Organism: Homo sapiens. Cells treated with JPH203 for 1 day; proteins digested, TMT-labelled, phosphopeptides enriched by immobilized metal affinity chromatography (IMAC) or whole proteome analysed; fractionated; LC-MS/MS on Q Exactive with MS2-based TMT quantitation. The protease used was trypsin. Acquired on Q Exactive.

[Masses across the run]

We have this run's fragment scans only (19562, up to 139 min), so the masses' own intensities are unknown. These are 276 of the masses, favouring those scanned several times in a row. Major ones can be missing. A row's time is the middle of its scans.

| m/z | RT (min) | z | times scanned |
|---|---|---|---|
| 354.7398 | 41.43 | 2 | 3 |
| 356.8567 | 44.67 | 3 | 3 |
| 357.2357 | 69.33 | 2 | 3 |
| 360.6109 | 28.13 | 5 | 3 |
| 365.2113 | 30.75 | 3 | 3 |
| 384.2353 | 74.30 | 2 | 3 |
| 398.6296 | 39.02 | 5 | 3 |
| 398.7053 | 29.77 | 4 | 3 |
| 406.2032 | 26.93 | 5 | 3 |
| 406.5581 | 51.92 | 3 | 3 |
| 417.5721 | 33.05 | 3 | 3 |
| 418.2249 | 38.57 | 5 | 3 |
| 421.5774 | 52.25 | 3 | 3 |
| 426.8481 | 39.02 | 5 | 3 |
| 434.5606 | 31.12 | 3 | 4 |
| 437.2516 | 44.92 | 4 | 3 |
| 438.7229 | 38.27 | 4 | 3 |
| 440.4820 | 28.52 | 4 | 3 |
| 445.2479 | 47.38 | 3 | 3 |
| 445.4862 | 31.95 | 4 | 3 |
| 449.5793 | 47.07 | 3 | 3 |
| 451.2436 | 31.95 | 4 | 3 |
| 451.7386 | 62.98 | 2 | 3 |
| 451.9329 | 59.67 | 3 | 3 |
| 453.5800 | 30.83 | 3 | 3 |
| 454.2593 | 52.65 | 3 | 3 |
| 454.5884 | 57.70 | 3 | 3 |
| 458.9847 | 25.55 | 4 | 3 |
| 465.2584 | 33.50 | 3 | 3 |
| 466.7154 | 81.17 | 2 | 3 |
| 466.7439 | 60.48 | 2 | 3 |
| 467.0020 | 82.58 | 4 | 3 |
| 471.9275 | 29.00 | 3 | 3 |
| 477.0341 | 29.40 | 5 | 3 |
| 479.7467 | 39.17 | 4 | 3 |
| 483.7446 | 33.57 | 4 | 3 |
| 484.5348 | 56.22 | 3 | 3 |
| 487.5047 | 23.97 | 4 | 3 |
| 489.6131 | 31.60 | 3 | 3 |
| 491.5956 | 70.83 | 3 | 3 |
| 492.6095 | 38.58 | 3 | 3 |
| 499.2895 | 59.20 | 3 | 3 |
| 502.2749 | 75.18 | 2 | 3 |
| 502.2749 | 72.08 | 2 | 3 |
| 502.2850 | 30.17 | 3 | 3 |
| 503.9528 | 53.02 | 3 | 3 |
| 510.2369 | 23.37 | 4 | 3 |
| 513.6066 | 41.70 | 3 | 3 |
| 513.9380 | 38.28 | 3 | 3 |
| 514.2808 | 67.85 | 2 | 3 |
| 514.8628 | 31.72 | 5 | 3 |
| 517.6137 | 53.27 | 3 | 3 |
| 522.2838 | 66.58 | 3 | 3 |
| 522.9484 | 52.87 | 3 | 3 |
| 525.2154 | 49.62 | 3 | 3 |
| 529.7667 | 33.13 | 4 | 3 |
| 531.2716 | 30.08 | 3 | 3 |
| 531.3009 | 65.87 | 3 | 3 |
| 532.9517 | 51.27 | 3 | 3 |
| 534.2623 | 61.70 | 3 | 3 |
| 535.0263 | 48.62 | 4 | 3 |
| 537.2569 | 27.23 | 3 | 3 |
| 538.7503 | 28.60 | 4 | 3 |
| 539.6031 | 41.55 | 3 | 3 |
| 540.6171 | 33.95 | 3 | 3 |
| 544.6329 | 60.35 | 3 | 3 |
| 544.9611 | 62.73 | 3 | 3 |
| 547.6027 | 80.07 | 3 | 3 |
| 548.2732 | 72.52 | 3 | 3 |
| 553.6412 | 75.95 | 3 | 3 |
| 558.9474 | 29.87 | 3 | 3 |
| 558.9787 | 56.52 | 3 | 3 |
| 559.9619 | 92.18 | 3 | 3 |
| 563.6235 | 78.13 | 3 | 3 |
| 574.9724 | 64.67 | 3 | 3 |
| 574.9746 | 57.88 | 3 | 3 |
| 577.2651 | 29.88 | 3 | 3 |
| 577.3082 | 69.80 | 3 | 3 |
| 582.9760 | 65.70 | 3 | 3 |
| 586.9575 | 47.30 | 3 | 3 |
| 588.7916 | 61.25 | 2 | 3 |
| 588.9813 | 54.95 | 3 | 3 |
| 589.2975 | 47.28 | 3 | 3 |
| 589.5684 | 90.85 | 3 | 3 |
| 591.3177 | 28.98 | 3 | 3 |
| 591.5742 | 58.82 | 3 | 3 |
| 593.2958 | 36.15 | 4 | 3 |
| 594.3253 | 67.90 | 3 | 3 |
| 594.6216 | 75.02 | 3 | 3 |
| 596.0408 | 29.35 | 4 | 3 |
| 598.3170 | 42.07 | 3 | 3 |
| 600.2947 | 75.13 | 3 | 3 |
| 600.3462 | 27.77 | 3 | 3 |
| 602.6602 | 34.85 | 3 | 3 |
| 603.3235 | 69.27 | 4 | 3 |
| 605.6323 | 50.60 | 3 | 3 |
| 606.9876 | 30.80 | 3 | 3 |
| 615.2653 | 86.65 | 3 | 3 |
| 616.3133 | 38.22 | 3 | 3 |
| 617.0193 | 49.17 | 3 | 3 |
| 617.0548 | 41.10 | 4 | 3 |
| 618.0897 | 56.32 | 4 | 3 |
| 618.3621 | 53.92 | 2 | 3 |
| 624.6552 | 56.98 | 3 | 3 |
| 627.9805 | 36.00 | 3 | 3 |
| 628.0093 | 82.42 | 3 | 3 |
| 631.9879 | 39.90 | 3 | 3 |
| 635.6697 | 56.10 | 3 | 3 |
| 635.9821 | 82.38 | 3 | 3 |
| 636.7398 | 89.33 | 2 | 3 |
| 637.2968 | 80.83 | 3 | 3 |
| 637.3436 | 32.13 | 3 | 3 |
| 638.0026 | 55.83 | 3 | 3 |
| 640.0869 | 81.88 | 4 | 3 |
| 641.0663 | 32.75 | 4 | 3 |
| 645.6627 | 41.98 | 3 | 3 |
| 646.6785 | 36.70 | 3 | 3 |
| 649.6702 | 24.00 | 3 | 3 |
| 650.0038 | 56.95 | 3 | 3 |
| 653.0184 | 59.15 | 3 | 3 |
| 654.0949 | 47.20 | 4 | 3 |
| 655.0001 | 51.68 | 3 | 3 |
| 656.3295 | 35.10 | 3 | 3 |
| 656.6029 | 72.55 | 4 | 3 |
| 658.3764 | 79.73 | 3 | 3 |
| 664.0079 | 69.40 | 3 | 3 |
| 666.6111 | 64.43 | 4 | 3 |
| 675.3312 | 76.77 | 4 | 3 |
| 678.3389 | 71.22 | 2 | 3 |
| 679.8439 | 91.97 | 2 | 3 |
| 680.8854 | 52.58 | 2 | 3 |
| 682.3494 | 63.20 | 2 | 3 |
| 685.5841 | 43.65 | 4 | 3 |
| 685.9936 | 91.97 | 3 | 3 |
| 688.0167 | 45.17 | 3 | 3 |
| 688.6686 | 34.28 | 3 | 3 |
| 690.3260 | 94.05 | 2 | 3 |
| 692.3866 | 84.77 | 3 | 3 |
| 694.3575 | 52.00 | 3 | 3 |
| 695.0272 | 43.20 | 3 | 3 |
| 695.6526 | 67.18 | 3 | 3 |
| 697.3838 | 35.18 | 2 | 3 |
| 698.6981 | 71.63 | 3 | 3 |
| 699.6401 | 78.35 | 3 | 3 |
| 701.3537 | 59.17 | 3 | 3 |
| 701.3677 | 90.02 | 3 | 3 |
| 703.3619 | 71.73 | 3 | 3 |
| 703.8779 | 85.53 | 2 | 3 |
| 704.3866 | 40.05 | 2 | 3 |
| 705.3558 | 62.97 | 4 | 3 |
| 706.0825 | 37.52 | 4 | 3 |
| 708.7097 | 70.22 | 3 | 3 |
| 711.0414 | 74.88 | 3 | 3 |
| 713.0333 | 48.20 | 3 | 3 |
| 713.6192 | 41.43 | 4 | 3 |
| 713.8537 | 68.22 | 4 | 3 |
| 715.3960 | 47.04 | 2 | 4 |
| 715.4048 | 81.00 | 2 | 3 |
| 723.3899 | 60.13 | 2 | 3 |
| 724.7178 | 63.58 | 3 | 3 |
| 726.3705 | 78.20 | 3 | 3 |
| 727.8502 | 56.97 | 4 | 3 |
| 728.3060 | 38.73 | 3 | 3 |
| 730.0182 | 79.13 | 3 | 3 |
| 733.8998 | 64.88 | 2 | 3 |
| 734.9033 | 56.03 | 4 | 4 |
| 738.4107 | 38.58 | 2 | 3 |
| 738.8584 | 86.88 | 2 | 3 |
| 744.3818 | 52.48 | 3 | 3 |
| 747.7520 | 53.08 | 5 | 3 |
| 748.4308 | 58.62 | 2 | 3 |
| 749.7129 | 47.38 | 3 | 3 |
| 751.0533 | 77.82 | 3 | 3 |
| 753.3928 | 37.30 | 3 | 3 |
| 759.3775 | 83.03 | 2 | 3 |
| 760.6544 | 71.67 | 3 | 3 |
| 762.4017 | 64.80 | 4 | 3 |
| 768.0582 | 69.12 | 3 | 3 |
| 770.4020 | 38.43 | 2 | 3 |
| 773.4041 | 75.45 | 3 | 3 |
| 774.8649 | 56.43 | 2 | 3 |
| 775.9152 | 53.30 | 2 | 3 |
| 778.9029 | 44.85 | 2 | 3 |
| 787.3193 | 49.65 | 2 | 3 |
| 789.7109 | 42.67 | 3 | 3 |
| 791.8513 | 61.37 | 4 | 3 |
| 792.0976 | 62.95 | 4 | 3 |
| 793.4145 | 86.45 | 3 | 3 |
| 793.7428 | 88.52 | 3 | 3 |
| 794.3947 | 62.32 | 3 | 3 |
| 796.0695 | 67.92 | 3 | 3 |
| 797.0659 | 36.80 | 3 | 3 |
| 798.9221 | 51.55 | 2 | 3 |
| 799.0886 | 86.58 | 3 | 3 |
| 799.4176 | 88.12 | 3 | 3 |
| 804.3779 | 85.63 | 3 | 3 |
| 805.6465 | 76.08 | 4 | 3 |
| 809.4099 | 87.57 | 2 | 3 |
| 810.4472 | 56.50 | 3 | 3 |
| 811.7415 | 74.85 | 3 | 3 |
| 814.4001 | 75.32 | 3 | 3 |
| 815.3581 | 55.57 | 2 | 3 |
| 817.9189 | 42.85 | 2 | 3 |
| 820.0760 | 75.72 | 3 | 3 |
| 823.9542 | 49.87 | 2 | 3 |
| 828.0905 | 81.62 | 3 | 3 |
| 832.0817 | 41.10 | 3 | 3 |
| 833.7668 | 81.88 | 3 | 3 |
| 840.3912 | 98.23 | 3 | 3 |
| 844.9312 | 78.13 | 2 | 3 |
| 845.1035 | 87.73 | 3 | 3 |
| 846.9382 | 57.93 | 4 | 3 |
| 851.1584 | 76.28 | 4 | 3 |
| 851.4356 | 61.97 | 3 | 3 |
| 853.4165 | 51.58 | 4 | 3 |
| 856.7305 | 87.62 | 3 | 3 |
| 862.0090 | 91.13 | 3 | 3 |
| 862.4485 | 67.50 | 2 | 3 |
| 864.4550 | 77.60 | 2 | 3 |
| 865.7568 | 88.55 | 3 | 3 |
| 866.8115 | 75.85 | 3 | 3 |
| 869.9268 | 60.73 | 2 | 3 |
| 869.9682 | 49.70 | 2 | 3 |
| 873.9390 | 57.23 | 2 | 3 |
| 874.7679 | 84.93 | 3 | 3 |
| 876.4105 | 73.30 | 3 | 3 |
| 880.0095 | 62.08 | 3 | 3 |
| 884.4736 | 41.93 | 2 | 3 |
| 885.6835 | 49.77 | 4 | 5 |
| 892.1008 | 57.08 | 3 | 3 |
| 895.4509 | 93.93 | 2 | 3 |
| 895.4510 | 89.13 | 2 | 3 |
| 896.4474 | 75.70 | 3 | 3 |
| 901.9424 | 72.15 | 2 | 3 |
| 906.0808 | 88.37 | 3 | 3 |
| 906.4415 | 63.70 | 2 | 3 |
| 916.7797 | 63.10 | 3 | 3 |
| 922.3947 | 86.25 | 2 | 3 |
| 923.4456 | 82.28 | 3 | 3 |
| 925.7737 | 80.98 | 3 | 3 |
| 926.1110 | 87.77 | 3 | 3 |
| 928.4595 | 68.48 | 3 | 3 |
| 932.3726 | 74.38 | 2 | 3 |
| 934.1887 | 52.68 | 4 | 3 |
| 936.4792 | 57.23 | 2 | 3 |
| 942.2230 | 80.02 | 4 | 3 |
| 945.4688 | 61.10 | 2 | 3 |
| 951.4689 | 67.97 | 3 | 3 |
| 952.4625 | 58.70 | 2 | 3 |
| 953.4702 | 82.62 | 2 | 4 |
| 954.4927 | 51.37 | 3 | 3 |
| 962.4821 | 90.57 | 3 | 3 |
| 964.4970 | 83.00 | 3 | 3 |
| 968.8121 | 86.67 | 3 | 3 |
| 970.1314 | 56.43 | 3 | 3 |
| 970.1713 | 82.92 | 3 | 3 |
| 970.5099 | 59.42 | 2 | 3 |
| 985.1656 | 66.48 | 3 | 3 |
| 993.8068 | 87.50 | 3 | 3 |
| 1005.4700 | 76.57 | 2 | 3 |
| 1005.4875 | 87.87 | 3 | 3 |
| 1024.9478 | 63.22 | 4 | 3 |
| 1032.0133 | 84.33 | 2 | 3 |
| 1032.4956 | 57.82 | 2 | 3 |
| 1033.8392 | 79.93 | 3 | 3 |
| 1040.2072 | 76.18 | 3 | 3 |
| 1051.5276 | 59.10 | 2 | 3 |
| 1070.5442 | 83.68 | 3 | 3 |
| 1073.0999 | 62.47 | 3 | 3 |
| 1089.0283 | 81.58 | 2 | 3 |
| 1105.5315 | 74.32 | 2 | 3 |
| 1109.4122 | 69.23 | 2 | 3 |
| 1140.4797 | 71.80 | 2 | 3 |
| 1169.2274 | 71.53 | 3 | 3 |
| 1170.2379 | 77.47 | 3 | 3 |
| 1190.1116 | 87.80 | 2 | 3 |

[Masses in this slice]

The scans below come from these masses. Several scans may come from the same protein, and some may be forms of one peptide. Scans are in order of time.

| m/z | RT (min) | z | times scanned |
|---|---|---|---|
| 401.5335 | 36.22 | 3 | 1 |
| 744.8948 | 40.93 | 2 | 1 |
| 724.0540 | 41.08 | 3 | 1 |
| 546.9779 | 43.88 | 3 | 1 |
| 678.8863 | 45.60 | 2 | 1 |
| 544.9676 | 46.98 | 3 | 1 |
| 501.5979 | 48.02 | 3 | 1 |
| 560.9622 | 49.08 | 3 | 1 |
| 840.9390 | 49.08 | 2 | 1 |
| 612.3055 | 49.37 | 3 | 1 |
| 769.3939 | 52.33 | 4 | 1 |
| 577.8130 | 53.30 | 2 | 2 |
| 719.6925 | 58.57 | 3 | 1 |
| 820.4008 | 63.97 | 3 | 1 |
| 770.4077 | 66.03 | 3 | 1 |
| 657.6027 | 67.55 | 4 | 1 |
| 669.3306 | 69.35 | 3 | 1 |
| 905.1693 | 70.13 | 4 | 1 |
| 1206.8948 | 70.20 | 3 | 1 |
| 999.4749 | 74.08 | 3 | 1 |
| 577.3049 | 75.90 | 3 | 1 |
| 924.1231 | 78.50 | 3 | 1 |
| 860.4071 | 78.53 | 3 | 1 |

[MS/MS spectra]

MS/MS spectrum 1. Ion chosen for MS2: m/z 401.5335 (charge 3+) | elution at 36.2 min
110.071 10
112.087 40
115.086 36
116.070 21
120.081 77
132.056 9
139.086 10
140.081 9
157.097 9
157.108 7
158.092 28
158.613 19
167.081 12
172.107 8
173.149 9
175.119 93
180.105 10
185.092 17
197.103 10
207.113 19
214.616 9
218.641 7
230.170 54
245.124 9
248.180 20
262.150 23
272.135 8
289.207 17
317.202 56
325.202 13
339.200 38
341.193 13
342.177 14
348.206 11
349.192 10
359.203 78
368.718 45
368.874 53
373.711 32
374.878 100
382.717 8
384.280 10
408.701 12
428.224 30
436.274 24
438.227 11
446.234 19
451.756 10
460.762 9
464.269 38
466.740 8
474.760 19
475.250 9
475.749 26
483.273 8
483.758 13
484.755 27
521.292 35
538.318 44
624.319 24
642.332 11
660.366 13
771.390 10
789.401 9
First choice: [+229.1629]-SFGRS[+79.9663]PSR
Confidence in the match: secure
Runners-up: n/a
Source protein: Zinc finger C3H1 domain-containing protein (ZFC3H1, O60293)
Matched peaks: [(175.119, "y1+"), (359.203, "y3+"), (120.081, "imm. F"), (317.202, "b1+"), (230.170, "cleaved tag"), (368.874, "p-H3PO4+++"), (112.087, "imm. R-NH3"), (339.200, "b4++"), (464.269, "b2+"), (521.292, "b3+"), (373.711, "b5-H3PO4++"), (428.224, "y4-H3PO4+"), (158.092, "y1-NH3+"), (436.274, "a2+"), (262.150, "y2+"), (185.092, "int(PS)"), (289.207, "a1+"), (342.177, "y3-NH3+"), (341.193, "y3-H2O+"), (660.366, "b4-NH3+"), (167.081, "int(PS-H2O)"), (180.105, "y3++"), (245.124, "y2-NH3+"), (157.097, "int(PS-CO)"), (214.616, "y4-H3PO4++"), (157.108, "y1-H2O+")]

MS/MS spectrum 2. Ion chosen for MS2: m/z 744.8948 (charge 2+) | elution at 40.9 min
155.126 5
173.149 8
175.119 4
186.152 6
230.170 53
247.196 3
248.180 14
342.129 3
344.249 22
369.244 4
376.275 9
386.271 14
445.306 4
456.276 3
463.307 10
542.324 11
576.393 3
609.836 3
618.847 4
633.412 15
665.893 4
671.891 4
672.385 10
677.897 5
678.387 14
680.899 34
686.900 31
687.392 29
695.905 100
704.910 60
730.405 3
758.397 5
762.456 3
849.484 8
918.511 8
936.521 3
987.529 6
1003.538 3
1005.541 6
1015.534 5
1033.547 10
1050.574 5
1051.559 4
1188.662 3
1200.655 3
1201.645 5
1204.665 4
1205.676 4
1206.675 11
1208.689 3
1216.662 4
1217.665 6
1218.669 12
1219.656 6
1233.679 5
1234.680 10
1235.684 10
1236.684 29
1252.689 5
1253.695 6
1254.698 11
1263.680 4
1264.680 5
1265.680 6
First choice: [+229.1629]-RSS[+79.9663]SEGLSK[+229.1629]
Confidence in the match: probable
Runners-up: [+229.1629]-RS[+79.9663]SSEGLSK[+229.1629], outside chance
Positional isomers that this scan does not fully resolve.
Source protein: Leucine zipper protein 1 (LUZP1, Q86V48)
Matched peaks (first sequence): [(695.905, "p-H3PO4++"), (230.170, "cleaved tag"), (633.412, "y4+"), (386.271, "b1+"), (542.324, "b3-H3PO4+"), (463.307, "y2+"), (376.275, "y1+"), (849.484, "y6+"), (918.511, "y7-H3PO4+"), (1005.541, "y8-H3PO4+"), (758.397, "b5-H3PO4+"), (1015.534, "b8-H3PO4+"), (445.306, "a2+"), (576.393, "y3+"), (456.276, "b2-NH3+"), (762.456, "y5+")]

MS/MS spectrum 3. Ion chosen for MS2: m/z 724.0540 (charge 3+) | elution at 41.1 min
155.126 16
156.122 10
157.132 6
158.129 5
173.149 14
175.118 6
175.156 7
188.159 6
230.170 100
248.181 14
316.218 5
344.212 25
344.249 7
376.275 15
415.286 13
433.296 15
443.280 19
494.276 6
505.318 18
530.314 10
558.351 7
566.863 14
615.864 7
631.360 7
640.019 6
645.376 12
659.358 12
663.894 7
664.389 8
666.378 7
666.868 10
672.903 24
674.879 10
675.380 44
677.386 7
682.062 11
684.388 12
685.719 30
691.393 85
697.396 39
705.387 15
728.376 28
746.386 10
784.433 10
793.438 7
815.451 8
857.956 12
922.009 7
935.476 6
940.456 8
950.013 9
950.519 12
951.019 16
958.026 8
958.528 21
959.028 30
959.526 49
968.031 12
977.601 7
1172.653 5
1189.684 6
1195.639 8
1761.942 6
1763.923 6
First choice: [+229.1629]-NVSES[+79.9663]PN[+0.9840]RK[+229.1629]NEK[+229.1629]
Confidence in the match: probable
Runners-up: n/a
Source protein: Peptidyl-prolyl cis-trans isomerase G (PPIG, Q13427)
Matched peaks: [(230.170, "cleaved tag"), (691.393, "p-H3PO4+++"), (728.376, "b5-H3PO4+"), (344.212, "b1+"), (672.903, "y7++"), (443.280, "b2+"), (505.318, "y2+"), (376.275, "y1+"), (566.863, "y5++"), (415.286, "a2+"), (659.358, "b4+"), (530.314, "b3+"), (784.433, "b10-H3PO4++"), (815.451, "y10-H3PO4++"), (664.389, "y7-NH3++"), (940.456, "b7-H3PO4+"), (615.864, "y6-NH3++"), (558.351, "y5-NH3++"), (631.360, "a4+"), (663.894, "y7-H2O++"), (316.218, "a1+")]

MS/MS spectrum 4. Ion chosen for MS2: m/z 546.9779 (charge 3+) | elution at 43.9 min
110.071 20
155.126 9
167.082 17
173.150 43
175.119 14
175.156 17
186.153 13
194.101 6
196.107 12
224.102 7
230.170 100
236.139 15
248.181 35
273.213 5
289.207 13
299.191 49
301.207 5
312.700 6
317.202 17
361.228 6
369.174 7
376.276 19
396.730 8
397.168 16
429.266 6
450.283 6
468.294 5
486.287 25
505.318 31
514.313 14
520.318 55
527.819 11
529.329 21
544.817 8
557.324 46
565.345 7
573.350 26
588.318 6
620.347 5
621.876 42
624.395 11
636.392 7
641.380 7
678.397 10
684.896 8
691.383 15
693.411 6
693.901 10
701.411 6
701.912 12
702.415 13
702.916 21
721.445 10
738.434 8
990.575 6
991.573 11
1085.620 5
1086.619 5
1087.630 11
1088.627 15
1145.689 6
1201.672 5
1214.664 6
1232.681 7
First choice: [+229.1629]-S[+79.9663]PPK[+229.1629]ADEK[+229.1629]
Confidence in the match: probable
Runners-up: n/a
Source protein: Peptidyl-prolyl cis-trans isomerase G (PPIG, Q13427)
Matched peaks: [(230.170, "cleaved tag"), (621.876, "y7++"), (505.318, "y2+"), (573.350, "y6++"), (376.276, "y1+"), (397.168, "b1+"), (691.383, "y4+"), (514.313, "p-H3PO4+++"), (369.174, "a1+"), (1145.689, "y6+"), (620.347, "y3+")]

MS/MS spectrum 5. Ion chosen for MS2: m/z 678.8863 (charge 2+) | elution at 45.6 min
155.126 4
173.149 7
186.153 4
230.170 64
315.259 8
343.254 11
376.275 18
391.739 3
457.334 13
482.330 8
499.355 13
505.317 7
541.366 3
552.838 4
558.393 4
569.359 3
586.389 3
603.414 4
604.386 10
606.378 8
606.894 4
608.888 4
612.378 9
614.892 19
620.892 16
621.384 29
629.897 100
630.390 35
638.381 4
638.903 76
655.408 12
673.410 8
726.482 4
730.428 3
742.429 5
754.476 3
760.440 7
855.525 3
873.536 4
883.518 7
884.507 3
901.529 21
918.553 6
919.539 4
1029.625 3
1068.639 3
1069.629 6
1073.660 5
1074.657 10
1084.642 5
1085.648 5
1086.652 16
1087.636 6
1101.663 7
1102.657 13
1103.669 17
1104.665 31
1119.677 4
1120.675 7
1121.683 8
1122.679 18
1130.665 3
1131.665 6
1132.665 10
First choice: [+229.1629]-IRSS[+79.9663]VEK[+229.1629]
Confidence in the match: secure
Runners-up: n/a
Source protein: Peptidyl-prolyl cis-trans isomerase G (PPIG, Q13427)
Matched peaks: [(629.897, "p-H3PO4++"), (230.170, "cleaved tag"), (376.275, "y1+"), (499.355, "b2+"), (655.408, "b4-H3PO4+"), (343.254, "b1+"), (604.386, "y3+"), (482.330, "b2-NH3+"), (315.259, "a1+"), (673.410, "y4-H3PO4+"), (760.440, "y5-H3PO4+"), (505.317, "y2+"), (883.518, "b6-H3PO4+"), (558.393, "a3+"), (754.476, "b5-H3PO4+"), (569.359, "b3-NH3+"), (586.389, "b3+")]

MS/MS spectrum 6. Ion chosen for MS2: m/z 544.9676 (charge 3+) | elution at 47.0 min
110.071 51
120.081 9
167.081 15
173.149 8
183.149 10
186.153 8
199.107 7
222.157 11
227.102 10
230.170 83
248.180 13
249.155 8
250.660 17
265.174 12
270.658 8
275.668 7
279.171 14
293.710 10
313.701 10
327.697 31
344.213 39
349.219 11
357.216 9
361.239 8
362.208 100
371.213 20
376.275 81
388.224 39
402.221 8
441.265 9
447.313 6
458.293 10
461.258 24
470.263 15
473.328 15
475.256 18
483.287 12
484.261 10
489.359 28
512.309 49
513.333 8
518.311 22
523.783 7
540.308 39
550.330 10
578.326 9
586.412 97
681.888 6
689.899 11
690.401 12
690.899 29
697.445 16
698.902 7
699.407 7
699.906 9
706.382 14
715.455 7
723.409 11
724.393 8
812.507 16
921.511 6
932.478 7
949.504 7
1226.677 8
First choice: [+229.1629]-NRGPS[+79.9663]PEPLK[+229.1629]
Confidence in the match: secure
Runners-up: n/a
Source protein: Centromere protein I (CENPI, Q92674)
Matched peaks: [(362.208, "b5-H3PO4++"), (586.412, "y3+"), (230.170, "cleaved tag"), (376.275, "y1+"), (512.309, "p-H3PO4+++"), (540.308, "b3-NH3+"), (344.213, "b1+"), (327.697, "b4++"), (489.359, "y2+"), (475.256, "b7-H3PO4++"), (250.660, "b2++"), (812.507, "y5+"), (697.445, "y4-H2O+"), (279.171, "b3++"), (483.287, "b2-NH3+"), (723.409, "b5-H3PO4+"), (227.102, "int(PE)"), (293.710, "y3++"), (441.265, "y6-H3PO4++"), (270.658, "b3-NH3++"), (199.107, "int(PE-CO)"), (715.455, "y4+"), (949.504, "b7-H3PO4+"), (523.783, "b8-H3PO4++")]

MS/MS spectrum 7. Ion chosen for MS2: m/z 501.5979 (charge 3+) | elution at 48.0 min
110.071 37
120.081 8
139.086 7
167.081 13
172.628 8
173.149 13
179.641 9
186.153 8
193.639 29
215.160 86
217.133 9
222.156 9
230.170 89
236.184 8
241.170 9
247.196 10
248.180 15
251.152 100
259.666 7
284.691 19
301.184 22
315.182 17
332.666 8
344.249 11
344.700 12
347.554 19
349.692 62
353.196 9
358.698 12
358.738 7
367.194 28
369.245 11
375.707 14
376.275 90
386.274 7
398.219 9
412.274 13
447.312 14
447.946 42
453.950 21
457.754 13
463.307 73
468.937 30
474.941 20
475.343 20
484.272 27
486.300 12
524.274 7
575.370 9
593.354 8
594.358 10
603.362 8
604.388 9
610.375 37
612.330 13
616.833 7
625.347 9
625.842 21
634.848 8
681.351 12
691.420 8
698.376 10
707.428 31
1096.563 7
First choice: [+229.1629]-RDQS[+79.9663]PFSK[+229.1629]
Confidence in the match: secure
Runners-up: n/a
Source protein: Peptidyl-prolyl cis-trans isomerase G (PPIG, Q13427)
Matched peaks: [(251.152, "b2++"), (376.275, "y1+"), (230.170, "cleaved tag"), (463.307, "y2+"), (349.692, "b4-H3PO4++"), (610.375, "y3+"), (707.428, "y4+"), (468.937, "p-H3PO4+++"), (193.639, "b1++"), (484.272, "b2-NH3+"), (315.182, "b3++"), (612.330, "b3-NH3+"), (698.376, "b4-H3PO4+"), (398.219, "b5-H3PO4++"), (593.354, "y3-NH3+"), (120.081, "imm. F"), (386.274, "b1+")]

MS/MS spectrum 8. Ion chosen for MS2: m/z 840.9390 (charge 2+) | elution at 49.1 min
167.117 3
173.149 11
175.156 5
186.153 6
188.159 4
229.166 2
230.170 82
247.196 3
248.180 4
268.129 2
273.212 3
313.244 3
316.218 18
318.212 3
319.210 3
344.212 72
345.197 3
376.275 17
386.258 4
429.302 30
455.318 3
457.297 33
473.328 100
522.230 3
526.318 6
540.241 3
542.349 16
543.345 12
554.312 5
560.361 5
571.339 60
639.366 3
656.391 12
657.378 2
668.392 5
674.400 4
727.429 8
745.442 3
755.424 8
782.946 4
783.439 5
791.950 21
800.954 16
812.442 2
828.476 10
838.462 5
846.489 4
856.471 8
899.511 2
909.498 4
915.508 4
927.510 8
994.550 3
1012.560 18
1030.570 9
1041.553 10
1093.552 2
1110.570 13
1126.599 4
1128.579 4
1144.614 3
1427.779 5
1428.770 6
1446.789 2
First choice: [+229.1629]-NINPSTANS[+79.9663]PK[+229.1629]
Confidence in the match: secure
Runners-up: n/a
Source protein: Transcriptional coactivator YAP1 (YAP1, P46937)
Matched peaks: [(473.328, "y2+"), (230.170, "cleaved tag"), (344.212, "b1+"), (571.339, "b3+"), (457.297, "b2+"), (429.302, "a2+"), (791.950, "p-H3PO4++"), (1012.560, "y8-H3PO4+"), (316.218, "a1+"), (376.275, "y1+"), (542.349, "y3-H3PO4+"), (1110.570, "b9-H3PO4+"), (543.345, "a3+"), (656.391, "y4-H3PO4+"), (828.476, "y6-H3PO4+"), (1041.553, "b8+"), (755.424, "b5+"), (856.471, "b6+"), (727.429, "y5-H3PO4+"), (927.510, "b7+"), (554.312, "b3-NH3+"), (668.392, "b4+"), (838.462, "b6-H2O+"), (1126.599, "y9-H3PO4+"), (915.508, "y7-H3PO4+"), (909.498, "b7-H2O+"), (455.318, "y2-H2O+"), (899.511, "a7+")]

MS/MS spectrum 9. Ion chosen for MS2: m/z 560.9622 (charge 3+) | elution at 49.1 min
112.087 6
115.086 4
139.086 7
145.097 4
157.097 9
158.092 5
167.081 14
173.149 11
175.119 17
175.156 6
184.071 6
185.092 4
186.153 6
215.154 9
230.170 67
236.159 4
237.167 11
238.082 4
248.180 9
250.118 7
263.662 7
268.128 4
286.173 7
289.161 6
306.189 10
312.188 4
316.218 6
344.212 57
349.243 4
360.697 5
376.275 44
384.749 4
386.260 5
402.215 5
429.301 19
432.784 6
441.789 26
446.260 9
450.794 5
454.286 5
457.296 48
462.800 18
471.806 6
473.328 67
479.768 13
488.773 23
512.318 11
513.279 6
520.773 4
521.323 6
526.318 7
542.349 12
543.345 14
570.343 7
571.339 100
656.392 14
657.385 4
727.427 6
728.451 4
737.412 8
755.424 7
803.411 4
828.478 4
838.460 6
The same neutral mass as scan 8, in a different charge state and at about the same time. The peaks in common include that scan's b1+, b2+, b3+, b5+, y1+ and y2+.
First choice: [+229.1629]-NINPSTANS[+79.9663]PK[+229.1629]
Confidence in the match: secure
Runners-up: n/a
Source protein: Transcriptional coactivator YAP1 (YAP1, P46937)
Matched peaks: [(571.339, "b3+"), (473.328, "y2+"), (230.170, "cleaved tag"), (344.212, "b1+"), (457.296, "b2+"), (376.275, "y1+"), (429.301, "a2+"), (167.081, "int(PS-H2O)"), (543.345, "a3+"), (656.392, "y4-H3PO4+"), (542.349, "y3-H3PO4+"), (237.167, "y2++"), (157.097, "int(PS-CO)"), (737.412, "b5-H2O+"), (755.424, "b5+"), (316.218, "a1+"), (727.427, "y5-H3PO4+"), (838.460, "b6-H2O+"), (828.478, "y6-H3PO4+"), (185.092, "int(PS)")]

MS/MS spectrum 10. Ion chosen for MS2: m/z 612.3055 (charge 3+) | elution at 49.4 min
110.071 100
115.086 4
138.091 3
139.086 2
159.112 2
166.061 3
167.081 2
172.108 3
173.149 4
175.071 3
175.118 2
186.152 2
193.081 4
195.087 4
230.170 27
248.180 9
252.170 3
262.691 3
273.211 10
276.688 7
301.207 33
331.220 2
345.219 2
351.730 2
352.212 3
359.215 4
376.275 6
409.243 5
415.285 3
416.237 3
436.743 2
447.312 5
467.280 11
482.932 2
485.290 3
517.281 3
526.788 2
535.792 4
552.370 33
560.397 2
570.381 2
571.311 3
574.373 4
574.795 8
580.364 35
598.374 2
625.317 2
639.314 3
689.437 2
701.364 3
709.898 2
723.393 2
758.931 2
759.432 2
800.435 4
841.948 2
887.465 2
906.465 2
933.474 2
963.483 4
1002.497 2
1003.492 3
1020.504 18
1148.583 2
First choice: no confident match

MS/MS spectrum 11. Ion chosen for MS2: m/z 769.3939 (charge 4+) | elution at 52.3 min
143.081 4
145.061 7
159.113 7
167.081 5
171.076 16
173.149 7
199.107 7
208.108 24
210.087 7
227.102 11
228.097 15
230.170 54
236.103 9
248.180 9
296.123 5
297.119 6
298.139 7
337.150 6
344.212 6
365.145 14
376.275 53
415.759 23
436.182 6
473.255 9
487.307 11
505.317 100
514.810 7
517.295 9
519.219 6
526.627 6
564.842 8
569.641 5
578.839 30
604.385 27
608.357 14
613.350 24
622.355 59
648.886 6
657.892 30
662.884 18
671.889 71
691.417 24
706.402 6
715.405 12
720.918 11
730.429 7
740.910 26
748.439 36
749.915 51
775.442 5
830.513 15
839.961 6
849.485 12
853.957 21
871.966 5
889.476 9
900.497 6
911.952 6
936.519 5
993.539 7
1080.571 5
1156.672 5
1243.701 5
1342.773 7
First choice: [+229.1629]-NEK[+229.1629]PTQSVSS[+79.9663]PEATSGSTGSVEK[+229.1629]
Confidence in the match: probable
Runners-up: [+229.1629]-NEK[+229.1629]PTQSVS[+79.9663]SPEATSGSTGSVEK[+229.1629], outside chance
Positional isomers that this scan does not fully resolve.
Source protein: Histone-lysine N-methyltransferase NSD3 (NSD3, Q9BZ95)
Matched peaks (first sequence): [(505.317, "y2+"), (671.889, "b8++"), (622.355, "b7++"), (230.170, "cleaved tag"), (376.275, "y1+"), (749.915, "b10-H3PO4++"), (748.439, "y5+"), (578.839, "b6++"), (604.385, "y3+"), (613.350, "b7-H2O++"), (691.417, "y4+"), (415.759, "b3++"), (662.884, "b8-H2O++"), (830.513, "b3+"), (849.485, "y6+"), (715.405, "b9++"), (227.102, "int(PE)"), (487.307, "y2-H2O+"), (473.255, "b2+"), (1342.773, "b8+"), (145.061, "int(SG)"), (730.429, "y5-H2O+"), (514.810, "b5++"), (199.107, "int(PT)"), (298.139, "int(PEA)"), (993.539, "y8+"), (911.952, "b12++"), (706.402, "b9-H2O++"), (344.212, "b1+"), (1243.701, "b7+"), (1080.571, "y9+"), (936.519, "y7+"), (1156.672, "b6+")]

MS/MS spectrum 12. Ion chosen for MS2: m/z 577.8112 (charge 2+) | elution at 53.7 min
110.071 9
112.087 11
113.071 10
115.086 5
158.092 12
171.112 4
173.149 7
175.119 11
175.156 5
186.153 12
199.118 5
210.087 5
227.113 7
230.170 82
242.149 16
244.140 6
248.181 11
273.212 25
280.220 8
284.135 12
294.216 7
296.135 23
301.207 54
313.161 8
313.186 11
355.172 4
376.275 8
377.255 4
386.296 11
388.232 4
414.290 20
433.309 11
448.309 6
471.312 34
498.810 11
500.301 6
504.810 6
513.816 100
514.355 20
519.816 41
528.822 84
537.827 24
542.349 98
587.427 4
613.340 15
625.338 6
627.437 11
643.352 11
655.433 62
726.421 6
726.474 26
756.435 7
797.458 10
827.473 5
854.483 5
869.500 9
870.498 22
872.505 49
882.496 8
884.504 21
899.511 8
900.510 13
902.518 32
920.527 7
First choice: [+229.1629]-AIGALASS[+79.9663]R
Confidence in the match: probable
Runners-up: [+229.1629]-AIGALAS[+79.9663]SR, outside chance
Positional isomers that this scan does not fully resolve.
Source protein: Leucine zipper protein 1 (LUZP1, Q86V48)
Matched peaks (first sequence): [(542.349, "b4+"), (528.822, "p-H3PO4++"), (230.170, "cleaved tag"), (655.433, "b5+"), (301.207, "b1+"), (471.312, "b3+"), (726.474, "b6+"), (273.212, "a1+"), (414.290, "b2+"), (514.355, "a4+"), (242.149, "int(IGA)"), (158.092, "y1-NH3+"), (627.437, "a5+"), (643.352, "y7-H3PO4+"), (313.186, "int(GALA)"), (386.296, "a2+"), (175.119, "y1+"), (112.087, "imm. R-NH3"), (756.435, "y8-H3PO4+"), (244.140, "y2-H3PO4+")]

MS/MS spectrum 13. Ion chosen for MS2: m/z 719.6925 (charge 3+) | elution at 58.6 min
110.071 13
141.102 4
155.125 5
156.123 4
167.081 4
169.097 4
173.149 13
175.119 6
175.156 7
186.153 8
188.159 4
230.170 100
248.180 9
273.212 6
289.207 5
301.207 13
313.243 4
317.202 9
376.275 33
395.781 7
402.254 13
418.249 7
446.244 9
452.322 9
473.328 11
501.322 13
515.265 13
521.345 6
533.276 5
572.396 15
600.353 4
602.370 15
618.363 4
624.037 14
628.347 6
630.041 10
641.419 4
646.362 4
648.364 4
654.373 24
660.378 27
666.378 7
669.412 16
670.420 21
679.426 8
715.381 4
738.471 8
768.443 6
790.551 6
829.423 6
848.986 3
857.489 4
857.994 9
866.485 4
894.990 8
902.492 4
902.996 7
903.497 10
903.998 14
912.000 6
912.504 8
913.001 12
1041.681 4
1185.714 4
First choice: [+229.1629]-SESLS[+79.9663]NC[+57.0215]S[+79.9663]IGK[+229.1629]K[+229.1629]
Confidence in the match: secure
Runners-up: n/a
Source protein: Ankyrin repeat and SAM domain-containing protein 1A (ANKS1A, Q92625)
Matched peaks: [(230.170, "cleaved tag"), (376.275, "y1+"), (515.265, "b3-H2O+"), (317.202, "b1+"), (446.244, "b2+"), (452.322, "y4++"), (395.781, "y3++"), (418.249, "a2+"), (628.347, "b4-H2O+"), (829.423, "b6-H3PO4+"), (790.551, "y3+"), (533.276, "b3+"), (289.207, "a1+"), (618.363, "a4+"), (715.381, "b5-H3PO4+"), (646.362, "b4+")]

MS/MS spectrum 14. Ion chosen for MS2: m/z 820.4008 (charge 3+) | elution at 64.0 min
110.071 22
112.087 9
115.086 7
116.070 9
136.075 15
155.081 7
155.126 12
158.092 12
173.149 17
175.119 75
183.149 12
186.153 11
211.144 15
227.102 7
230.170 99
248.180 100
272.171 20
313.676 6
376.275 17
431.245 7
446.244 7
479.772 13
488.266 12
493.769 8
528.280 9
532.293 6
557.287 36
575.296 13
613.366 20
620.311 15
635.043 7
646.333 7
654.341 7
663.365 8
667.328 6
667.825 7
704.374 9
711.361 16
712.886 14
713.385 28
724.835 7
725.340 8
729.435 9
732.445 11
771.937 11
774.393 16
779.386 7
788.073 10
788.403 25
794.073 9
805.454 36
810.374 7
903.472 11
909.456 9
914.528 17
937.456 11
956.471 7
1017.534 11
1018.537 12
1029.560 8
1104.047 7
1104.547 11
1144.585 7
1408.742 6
First choice: [+229.1629]-GGSGS[+79.9663]PGPEPPGRPDGPSLLYR
Confidence in the match: probable
Runners-up: n/a
Source protein: Hypermethylated in cancer 1 protein (HIC1, Q14526)
Matched peaks: [(230.170, "cleaved tag"), (175.119, "y1+"), (805.454, "y7+"), (557.287, "b5-H3PO4+"), (711.361, "b7-H3PO4+"), (620.311, "int(PPGRPD)"), (136.075, "imm. Y"), (712.886, "y13++"), (1018.537, "y9+ isotope"), (488.266, "b4+"), (158.092, "y1-NH3+"), (937.456, "b9-H3PO4+"), (1017.534, "y9+"), (704.374, "y13-NH3++"), (112.087, "imm. R-NH3"), (431.245, "b3+"), (654.341, "b6-H3PO4+")]

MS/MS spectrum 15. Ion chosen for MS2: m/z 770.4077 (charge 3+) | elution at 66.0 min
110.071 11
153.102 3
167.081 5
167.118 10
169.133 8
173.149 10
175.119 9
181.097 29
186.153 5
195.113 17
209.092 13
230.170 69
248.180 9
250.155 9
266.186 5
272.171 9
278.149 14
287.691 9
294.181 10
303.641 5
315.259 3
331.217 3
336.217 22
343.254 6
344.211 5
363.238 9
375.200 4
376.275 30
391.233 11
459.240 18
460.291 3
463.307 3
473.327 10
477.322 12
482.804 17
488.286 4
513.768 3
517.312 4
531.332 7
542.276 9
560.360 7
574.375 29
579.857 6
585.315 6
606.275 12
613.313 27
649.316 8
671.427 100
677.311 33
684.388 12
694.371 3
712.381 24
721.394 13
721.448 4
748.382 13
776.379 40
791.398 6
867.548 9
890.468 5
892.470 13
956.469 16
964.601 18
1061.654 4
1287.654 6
First choice: [+229.1629]-NDM[+15.9949]AVPT[+79.9663]PPPPPVPPTK[+229.1629]
Confidence in the match: secure
Runners-up: n/a
Source protein: Mediator of RNA polymerase II transcription subunit 15 (MED15, Q96RN5)
Matched peaks: [(671.427, "y4+"), (230.170, "cleaved tag"), (776.379, "b5+"), (677.311, "b4+"), (376.275, "y1+"), (574.375, "y3+"), (613.313, "b4-CH4SO+"), (712.381, "b5-CH4SO+"), (336.217, "y4++"), (459.240, "b2+"), (964.601, "y7+"), (482.804, "y7++"), (195.113, "int(PP)"), (956.469, "b7-H3PO4+"), (748.382, "a5+"), (606.275, "b3+"), (477.322, "y2+"), (391.233, "int(PPPV)"), (167.118, "int(PP-CO)"), (294.181, "int(PPV)"), (287.691, "y3++"), (867.548, "y6+"), (542.276, "b3-CH4SO+"), (649.316, "a4+"), (531.332, "y8++"), (579.857, "y9++"), (344.211, "b1+"), (1061.654, "y8+"), (488.286, "int(PPPPV)"), (460.291, "y2-NH3+")]

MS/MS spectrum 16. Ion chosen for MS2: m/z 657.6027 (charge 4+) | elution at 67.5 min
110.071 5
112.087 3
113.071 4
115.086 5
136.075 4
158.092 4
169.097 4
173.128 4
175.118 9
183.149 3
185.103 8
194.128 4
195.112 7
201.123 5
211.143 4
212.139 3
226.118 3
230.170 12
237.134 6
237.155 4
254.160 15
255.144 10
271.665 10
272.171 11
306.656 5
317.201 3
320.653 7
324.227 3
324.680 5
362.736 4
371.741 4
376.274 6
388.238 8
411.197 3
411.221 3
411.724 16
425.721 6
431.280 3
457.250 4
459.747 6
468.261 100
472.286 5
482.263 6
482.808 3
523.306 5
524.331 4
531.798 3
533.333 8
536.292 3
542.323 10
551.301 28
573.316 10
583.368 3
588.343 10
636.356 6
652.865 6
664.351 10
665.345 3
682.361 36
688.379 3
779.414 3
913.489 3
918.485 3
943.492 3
First choice: [+229.1629]-SRS[+79.9663]PLLVTVVESDPRPQGQPR
Confidence in the match: secure
Runners-up: n/a
Source protein: Protein TASOR 2 (TASOR2, Q5VWN6)
Matched peaks: [(468.261, "y8++"), (682.361, "y6+"), (254.160, "y2-H2O+"), (230.170, "cleaved tag"), (272.171, "y2+"), (573.316, "b8-H2O++"), (271.665, "b3-H3PO4++"), (255.144, "y2-NH3+"), (542.323, "b3-H3PO4+"), (664.351, "int(PRPQGQ)"), (175.118, "y1+"), (533.333, "b8-H3PO4++"), (320.653, "b3++"), (425.721, "b5++"), (482.263, "b6++"), (459.747, "y8-NH3++"), (201.123, "int(VT)"), (237.155, "b2++"), (211.143, "int(PL)"), (457.250, "y4+"), (173.128, "int(VT-CO)"), (158.092, "y1-NH3+"), (112.087, "imm. R-NH3"), (183.149, "int(PL-CO)"), (531.798, "b7++"), (536.292, "int(PRPQG)"), (411.221, "y7-NH3++"), (324.227, "int(PLL)"), (918.485, "y8-NH3+"), (226.118, "int(PQ)"), (411.197, "int(PQGQ)"), (317.201, "b1+"), (482.808, "b7-H3PO4++")]

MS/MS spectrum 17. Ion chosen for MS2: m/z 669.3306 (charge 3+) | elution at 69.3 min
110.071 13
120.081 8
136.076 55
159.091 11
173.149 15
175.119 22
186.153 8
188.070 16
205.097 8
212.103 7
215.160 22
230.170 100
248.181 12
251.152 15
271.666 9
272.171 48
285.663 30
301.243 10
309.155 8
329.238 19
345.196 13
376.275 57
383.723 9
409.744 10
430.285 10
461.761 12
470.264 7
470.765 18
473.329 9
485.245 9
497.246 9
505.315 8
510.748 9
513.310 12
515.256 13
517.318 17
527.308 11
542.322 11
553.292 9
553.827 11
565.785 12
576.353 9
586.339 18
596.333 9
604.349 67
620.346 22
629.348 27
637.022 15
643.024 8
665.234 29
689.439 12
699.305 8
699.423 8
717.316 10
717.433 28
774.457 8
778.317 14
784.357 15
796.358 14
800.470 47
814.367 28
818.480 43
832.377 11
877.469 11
First choice: [+229.1629]-VTSSITIYPSDSSS[+79.9663]PR
Confidence in the match: favoured
Runners-up: [+229.1629]-VTSSITIYPSDS[+79.9663]SSPR, outside chance; [+229.1629]-VTSSITIYPSDSS[+79.9663]SPR, outside chance
Positional isomers that this scan does not fully resolve.
Source protein: Leucine zipper protein 1 (LUZP1, Q86V48)
Matched peaks (first sequence): [(230.170, "cleaved tag"), (604.349, "b4+"), (136.076, "imm. Y"), (272.171, "y2+"), (800.470, "b6-H2O+"), (818.480, "b6+"), (717.433, "b5+"), (814.367, "y8-H3PO4+"), (175.119, "y1+"), (329.238, "b1+"), (586.339, "b4-H2O+"), (517.318, "b3+"), (515.256, "y5-H3PO4+"), (689.439, "a5+"), (430.285, "b2+"), (301.243, "a1+"), (717.316, "y7-H3PO4+"), (576.353, "a4+"), (699.423, "b5-H2O+")]

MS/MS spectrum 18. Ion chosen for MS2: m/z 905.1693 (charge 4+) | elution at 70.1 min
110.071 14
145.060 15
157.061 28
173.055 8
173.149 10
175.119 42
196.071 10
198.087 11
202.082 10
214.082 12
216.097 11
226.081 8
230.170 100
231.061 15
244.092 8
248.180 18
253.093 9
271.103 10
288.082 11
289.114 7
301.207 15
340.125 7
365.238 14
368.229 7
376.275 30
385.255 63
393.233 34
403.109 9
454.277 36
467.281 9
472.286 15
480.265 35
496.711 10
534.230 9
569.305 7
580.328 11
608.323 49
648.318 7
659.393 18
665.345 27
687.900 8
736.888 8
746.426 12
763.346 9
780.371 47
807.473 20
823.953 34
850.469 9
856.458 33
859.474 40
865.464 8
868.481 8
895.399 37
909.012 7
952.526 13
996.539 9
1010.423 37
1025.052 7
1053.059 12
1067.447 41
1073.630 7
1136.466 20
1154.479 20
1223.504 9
First choice: [+229.1629]-YSQGDDDGSSSSGGSSVAGSQSTLFK[+229.1629]DS[+79.9663]PLR
Confidence in the match: probable
Runners-up: n/a
Source protein: SUN domain-containing protein 2 (SUN2, Q9UH99)
Matched peaks: [(230.170, "cleaved tag"), (385.255, "y3+"), (608.323, "b3+"), (780.371, "b5+"), (175.119, "y1+"), (1067.447, "b8+"), (859.474, "y14-H3PO4++"), (895.399, "b6+"), (1010.423, "b7+"), (454.277, "y4-H3PO4+"), (480.265, "b2+"), (823.953, "y13-H3PO4++"), (393.233, "b1+"), (665.345, "b4+"), (1136.466, "b9-H2O+"), (1154.479, "b9+"), (231.061, "int(DD)"), (145.060, "int(GS)"), (365.238, "a1+"), (952.526, "y16-H3PO4++"), (1053.059, "y19-H3PO4++"), (288.082, "int(GDD)"), (216.097, "int(SQ)"), (198.087, "int(SQ-H2O)"), (580.328, "a3+"), (202.082, "int(SGG)"), (763.346, "b5-NH3+"), (1223.504, "b10-H2O+"), (403.109, "int(GDDD)"), (687.900, "y10-H3PO4++"), (173.055, "int(GD)"), (736.888, "y10++"), (569.305, "y5-H3PO4+"), (648.318, "b4-NH3+"), (368.229, "y3-NH3+"), (289.114, "int(SSGG)"), (909.012, "y15-H3PO4++"), (1073.630, "y7-H3PO4+")]

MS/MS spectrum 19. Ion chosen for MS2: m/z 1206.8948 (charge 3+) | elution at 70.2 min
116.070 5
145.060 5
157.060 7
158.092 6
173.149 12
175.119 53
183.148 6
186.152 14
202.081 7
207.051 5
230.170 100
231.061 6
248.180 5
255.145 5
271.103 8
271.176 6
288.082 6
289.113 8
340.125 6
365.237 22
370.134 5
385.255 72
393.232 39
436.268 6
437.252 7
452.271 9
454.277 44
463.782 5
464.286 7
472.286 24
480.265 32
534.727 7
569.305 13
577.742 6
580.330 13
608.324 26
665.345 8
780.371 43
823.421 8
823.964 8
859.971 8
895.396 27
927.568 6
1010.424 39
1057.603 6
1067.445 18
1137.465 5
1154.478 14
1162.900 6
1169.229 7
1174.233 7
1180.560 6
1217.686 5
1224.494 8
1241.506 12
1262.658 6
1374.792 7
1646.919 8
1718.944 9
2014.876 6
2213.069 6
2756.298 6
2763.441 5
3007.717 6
First choice: [+229.1629]-YSQGDDDGSSSSGGSSVAGSQSTLFK[+229.1629]DS[+79.9663]PLR as its M+1 isotope
Confidence in the match: favoured
Runners-up: [+229.1629]-YSQGDDDGSSSSGGSSVAGSQS[+79.9663]TLFK[+229.1629]DSPLR as its M+1 isotope, outside chance; [+229.1629]-YSQGDDDGSSSSGGSSVAGSQST[+79.9663]LFK[+229.1629]DSPLR as its M+1 isotope, outside chance
Positional isomers that this scan does not fully resolve.
Source protein: SUN domain-containing protein 2 (SUN2, Q9UH99)
Matched peaks (first sequence): [(230.170, "cleaved tag"), (385.255, "y3+"), (175.119, "y1+"), (454.277, "y4-H3PO4+"), (780.371, "b5+"), (393.232, "b1+"), (1010.424, "b7+"), (480.265, "b2+"), (895.396, "b6+"), (608.324, "b3+"), (365.237, "a1+"), (1067.445, "b8+"), (1154.478, "b9+"), (569.305, "y5-H3PO4+"), (580.330, "a3+"), (1241.506, "b10+"), (452.271, "a2+"), (1224.494, "b10-NH3+"), (665.345, "b4+"), (289.113, "int(SSGG)"), (202.081, "int(SGG)"), (464.286, "y6-H3PO4++ isotope"), (1374.792, "y10-H3PO4+"), (271.176, "y2-NH3+"), (158.092, "y1-NH3+"), (231.061, "int(DD)"), (1180.560, "y21-NH3++"), (288.082, "int(GDD)"), (145.060, "int(GS)"), (463.782, "y6-H3PO4++")]

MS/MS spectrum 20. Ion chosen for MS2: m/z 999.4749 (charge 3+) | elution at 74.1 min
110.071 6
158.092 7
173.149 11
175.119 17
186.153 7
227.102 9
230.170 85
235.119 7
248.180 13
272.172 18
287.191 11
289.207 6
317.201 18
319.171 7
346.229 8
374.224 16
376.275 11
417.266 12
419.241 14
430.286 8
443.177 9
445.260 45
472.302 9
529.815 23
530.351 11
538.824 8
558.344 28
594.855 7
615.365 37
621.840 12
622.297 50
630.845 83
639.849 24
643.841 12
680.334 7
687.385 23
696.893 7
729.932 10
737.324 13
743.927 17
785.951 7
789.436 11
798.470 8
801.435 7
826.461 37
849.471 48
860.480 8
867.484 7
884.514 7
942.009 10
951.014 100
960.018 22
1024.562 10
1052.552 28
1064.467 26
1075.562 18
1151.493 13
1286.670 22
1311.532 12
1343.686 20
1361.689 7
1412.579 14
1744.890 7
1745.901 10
First choice: [+229.1629]-SLSK[+229.1629]S[+79.9663]DSDLLTC[+57.0215]SPTEDATMGSR
Confidence in the match: uncertain
Runners-up: [+229.1629]-SLS[+79.9663]K[+229.1629]SDSDLLTC[+57.0215]SPTEDATMGSR, outside chance
Positional isomers that this scan does not fully resolve.
Source protein: Ankyrin repeat and SAM domain-containing protein 1A (ANKS1A, Q92625)
Matched peaks (first sequence): [(230.170, "cleaved tag"), (630.845, "b8-H3PO4++"), (622.297, "y6+"), (1064.467, "y10+"), (529.815, "b6-H3PO4++"), (687.385, "b9-H3PO4++"), (317.201, "b1+"), (743.927, "b10-H3PO4++"), (175.119, "y1+"), (1412.579, "y13+"), (737.324, "y7+"), (1151.493, "y11+"), (1311.532, "y12+"), (443.177, "int(PTED)"), (472.302, "b5-H3PO4++"), (430.286, "b2+"), (158.092, "y1-NH3+"), (319.171, "y3+"), (289.207, "a1+")]

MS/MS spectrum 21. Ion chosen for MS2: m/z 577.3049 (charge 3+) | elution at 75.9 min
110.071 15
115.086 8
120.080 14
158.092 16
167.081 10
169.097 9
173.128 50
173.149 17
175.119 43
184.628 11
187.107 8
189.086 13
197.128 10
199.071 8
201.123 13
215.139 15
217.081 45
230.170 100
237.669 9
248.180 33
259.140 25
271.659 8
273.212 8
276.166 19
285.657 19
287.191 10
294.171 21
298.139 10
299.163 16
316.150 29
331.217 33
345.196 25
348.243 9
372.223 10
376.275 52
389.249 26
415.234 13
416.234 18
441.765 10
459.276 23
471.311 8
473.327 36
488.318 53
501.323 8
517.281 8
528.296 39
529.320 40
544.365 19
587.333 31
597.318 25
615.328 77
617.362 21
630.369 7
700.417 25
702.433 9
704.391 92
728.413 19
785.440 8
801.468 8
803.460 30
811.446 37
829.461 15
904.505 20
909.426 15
First choice: [+229.1629]-TQS[+79.9663]SLTVSEVLTR
Confidence in the match: probable
Runners-up: [+229.1629]-TQSS[+79.9663]LTVSEVLTR, outside chance
Positional isomers that this scan does not fully resolve.
Source protein: Leucine zipper protein 1 (LUZP1, Q86V48)
Matched peaks (first sequence): [(230.170, "cleaved tag"), (704.391, "y6+"), (615.328, "b4-H3PO4+"), (488.318, "y4+"), (173.128, "int(SL-CO)"), (217.081, "int(SE)"), (175.119, "y1+"), (528.296, "b3-H3PO4+"), (331.217, "b1+"), (803.460, "y7+"), (316.150, "int(VSE)"), (389.249, "y3+"), (259.140, "y2-NH3+"), (459.276, "b2+"), (617.362, "y5+"), (904.505, "y8+"), (276.166, "y2+"), (728.413, "b5-H3PO4+"), (158.092, "y1-NH3+"), (215.139, "int(LT)"), (909.426, "b6-H2O+"), (829.461, "b6-H3PO4+"), (201.123, "int(SL)"), (189.086, "int(SE-CO)"), (298.139, "int(VSE-H2O)"), (372.223, "y3-NH3+"), (197.128, "int(LT-H2O)"), (169.097, "int(VS-H2O)"), (187.107, "int(VS)"), (199.071, "int(SE-H2O)")]

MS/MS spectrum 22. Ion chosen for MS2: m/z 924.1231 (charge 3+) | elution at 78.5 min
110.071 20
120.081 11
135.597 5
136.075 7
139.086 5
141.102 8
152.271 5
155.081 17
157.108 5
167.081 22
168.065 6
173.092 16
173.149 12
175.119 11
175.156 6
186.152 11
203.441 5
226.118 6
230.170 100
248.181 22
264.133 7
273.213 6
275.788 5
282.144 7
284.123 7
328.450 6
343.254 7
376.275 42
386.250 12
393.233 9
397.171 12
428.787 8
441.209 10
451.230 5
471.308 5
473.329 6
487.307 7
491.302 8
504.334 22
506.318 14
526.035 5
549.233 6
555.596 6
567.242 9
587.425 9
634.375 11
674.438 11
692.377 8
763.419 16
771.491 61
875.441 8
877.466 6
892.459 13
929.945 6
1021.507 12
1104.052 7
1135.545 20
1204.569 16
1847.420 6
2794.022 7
First choice: [+229.1629]-YLQEEENS[+79.9663]PPSDSTIPGIQK[+229.1629]
Confidence in the match: favoured
Runners-up: [+229.1629]-YLQEEENSPPSDS[+79.9663]TIPGIQK[+229.1629], outside chance; [+229.1629]-YLQEEENSPPS[+79.9663]DSTIPGIQK[+229.1629], outside chance; [+229.1629]-YLQEEENSPPSDST[+79.9663]IPGIQK[+229.1629], outside chance
Positional isomers that this scan does not fully resolve.
Source protein: Threonylcarbamoyladenosine tRNA methylthiotransferase (CDKAL1, Q5VV42)
Matched peaks (first sequence): [(230.170, "cleaved tag"), (771.491, "y5+"), (376.275, "y1+"), (504.334, "y2+"), (1135.545, "b7+"), (1204.569, "b8-H3PO4+"), (763.419, "b4+"), (506.318, "b2+"), (892.459, "b5+"), (397.171, "int(PPSD)"), (386.250, "y5++"), (1021.507, "b6+"), (674.438, "y4+"), (634.375, "b3+"), (393.233, "b1+"), (875.441, "y14++"), (487.307, "y2-NH3+"), (264.133, "int(PPS-H2O)"), (282.144, "int(PPS)"), (136.075, "imm. Y")]

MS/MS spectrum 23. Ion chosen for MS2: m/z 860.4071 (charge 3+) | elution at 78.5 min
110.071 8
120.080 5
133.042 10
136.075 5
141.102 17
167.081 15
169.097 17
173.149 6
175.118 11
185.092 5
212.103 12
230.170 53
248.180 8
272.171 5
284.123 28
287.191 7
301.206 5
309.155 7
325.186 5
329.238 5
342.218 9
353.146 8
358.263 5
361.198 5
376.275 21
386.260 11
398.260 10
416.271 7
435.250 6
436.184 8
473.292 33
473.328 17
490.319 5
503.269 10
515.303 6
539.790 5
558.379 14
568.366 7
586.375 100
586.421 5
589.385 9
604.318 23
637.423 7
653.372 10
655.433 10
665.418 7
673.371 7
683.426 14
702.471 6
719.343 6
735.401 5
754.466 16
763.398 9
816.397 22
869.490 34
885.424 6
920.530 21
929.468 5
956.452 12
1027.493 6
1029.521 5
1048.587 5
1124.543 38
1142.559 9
First choice: [+229.1629]-GVSLPADC[+57.0215]TGAVPAAS[+79.9663]PDTAAWR
Confidence in the match: secure
Runners-up: n/a
Source protein: Ran-binding protein 3 (RANBP3, Q9H6Z4)
Matched peaks: [(586.375, "b4+"), (230.170, "cleaved tag"), (1124.543, "y11-H3PO4+"), (869.490, "b7+"), (473.292, "b3+"), (284.123, "int(PAD)"), (604.318, "y5+"), (816.397, "y7+"), (169.097, "int(PA)"), (141.102, "int(PA-CO)"), (754.466, "b6+"), (683.426, "b5+"), (558.379, "a4+"), (956.452, "y9-H3PO4+"), (386.260, "b2+"), (175.118, "y1+"), (503.269, "y4+"), (655.433, "a5+"), (133.042, "imm. C(cam)"), (665.418, "b5-H2O+"), (568.366, "b4-H2O+"), (287.191, "b1+"), (1027.493, "y10-H3PO4+"), (885.424, "y8-H3PO4+"), (719.343, "y6+"), (361.198, "y2+"), (358.263, "a2+"), (325.186, "int(GAVP)"), (1029.521, "b8+")]

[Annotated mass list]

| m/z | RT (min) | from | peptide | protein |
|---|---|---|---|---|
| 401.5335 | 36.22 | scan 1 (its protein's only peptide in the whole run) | [+229.1629]-SFGRS[+79.9663]PSR | ZFC3H1 (rests on one peptide) |
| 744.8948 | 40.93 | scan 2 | [+229.1629]-RSS[+79.9663]SEGLSK[+229.1629] (site uncertain) | LUZP1 |
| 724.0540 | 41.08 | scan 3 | [+229.1629]-NVSES[+79.9663]PN[+0.9840]RK[+229.1629]NEK[+229.1629] | PPIG |
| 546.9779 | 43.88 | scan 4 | [+229.1629]-S[+79.9663]PPK[+229.1629]ADEK[+229.1629] | PPIG |
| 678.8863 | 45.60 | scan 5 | [+229.1629]-IRSS[+79.9663]VEK[+229.1629] | PPIG |
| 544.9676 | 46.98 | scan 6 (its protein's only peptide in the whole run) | [+229.1629]-NRGPS[+79.9663]PEPLK[+229.1629] | CENPI (rests on one peptide) |
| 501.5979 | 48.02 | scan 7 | [+229.1629]-RDQS[+79.9663]PFSK[+229.1629] | PPIG |
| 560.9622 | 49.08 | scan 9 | [+229.1629]-NINPSTANS[+79.9663]PK[+229.1629] | YAP1 |
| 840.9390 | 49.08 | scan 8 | [+229.1629]-NINPSTANS[+79.9663]PK[+229.1629] | YAP1 |
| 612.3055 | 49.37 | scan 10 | no label | - |
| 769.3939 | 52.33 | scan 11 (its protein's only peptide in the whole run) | [+229.1629]-NEK[+229.1629]PTQSVSS[+79.9663]PEATSGSTGSVEK[+229.1629] (site uncertain) | NSD3 (rests on one peptide) |
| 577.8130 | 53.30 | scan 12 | [+229.1629]-AIGALASS[+79.9663]R (site uncertain) | LUZP1 |
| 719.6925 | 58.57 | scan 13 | [+229.1629]-SESLS[+79.9663]NC[+57.0215]S[+79.9663]IGK[+229.1629]K[+229.1629] | ANKS1A |
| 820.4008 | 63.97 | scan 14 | [+229.1629]-GGSGS[+79.9663]PGPEPPGRPDGPSLLYR | HIC1 |
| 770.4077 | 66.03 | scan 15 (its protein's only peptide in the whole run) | [+229.1629]-NDM[+15.9949]AVPT[+79.9663]PPPPPVPPTK[+229.1629] | MED15 (rests on one peptide) |
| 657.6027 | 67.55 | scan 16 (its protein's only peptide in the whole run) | [+229.1629]-SRS[+79.9663]PLLVTVVESDPRPQGQPR | TASOR2 (rests on one peptide) |
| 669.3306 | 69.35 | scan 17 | [+229.1629]-VTSSITIYPSDSSS[+79.9663]PR (site uncertain) | LUZP1 |
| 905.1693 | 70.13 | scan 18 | [+229.1629]-YSQGDDDGSSSSGGSSVAGSQSTLFK[+229.1629]DS[+79.9663]PLR | SUN2 |
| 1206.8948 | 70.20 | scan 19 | [+229.1629]-YSQGDDDGSSSSGGSSVAGSQSTLFK[+229.1629]DS[+79.9663]PLR as its M+1 isotope (site uncertain) | SUN2 |
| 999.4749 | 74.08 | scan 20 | [+229.1629]-SLSK[+229.1629]S[+79.9663]DSDLLTC[+57.0215]SPTEDATMGSR (site uncertain) | ANKS1A |
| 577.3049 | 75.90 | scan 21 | [+229.1629]-TQS[+79.9663]SLTVSEVLTR (site uncertain) | LUZP1 |
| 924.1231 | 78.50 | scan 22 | [+229.1629]-YLQEEENS[+79.9663]PPSDSTIPGIQK[+229.1629] (site uncertain) | CDKAL1 |
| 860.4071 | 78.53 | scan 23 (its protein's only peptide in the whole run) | [+229.1629]-GVSLPADC[+57.0215]TGAVPAAS[+79.9663]PDTAAWR | RANBP3 (rests on one peptide) |

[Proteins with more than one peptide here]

- Scans 2, 12, 17 and 21: 4 peptides of Leucine zipper protein 1 (LUZP1, Q86V48). These scans cover residues 563-580, 792-807 and 993-1005 of its 1076 residues.
- Scans 3, 4, 5 and 7: 4 peptides of Peptidyl-prolyl cis-trans isomerase G (PPIG, Q13427). These scans cover residues 290-297, 411-422, 684-691 and 714-720 of its 754 residues.
- Scans 13 and 20: 2 peptides of Ankyrin repeat and SAM domain-containing protein 1A (ANKS1A, Q92625). These scans cover residues 622-656 of its 1134 residues.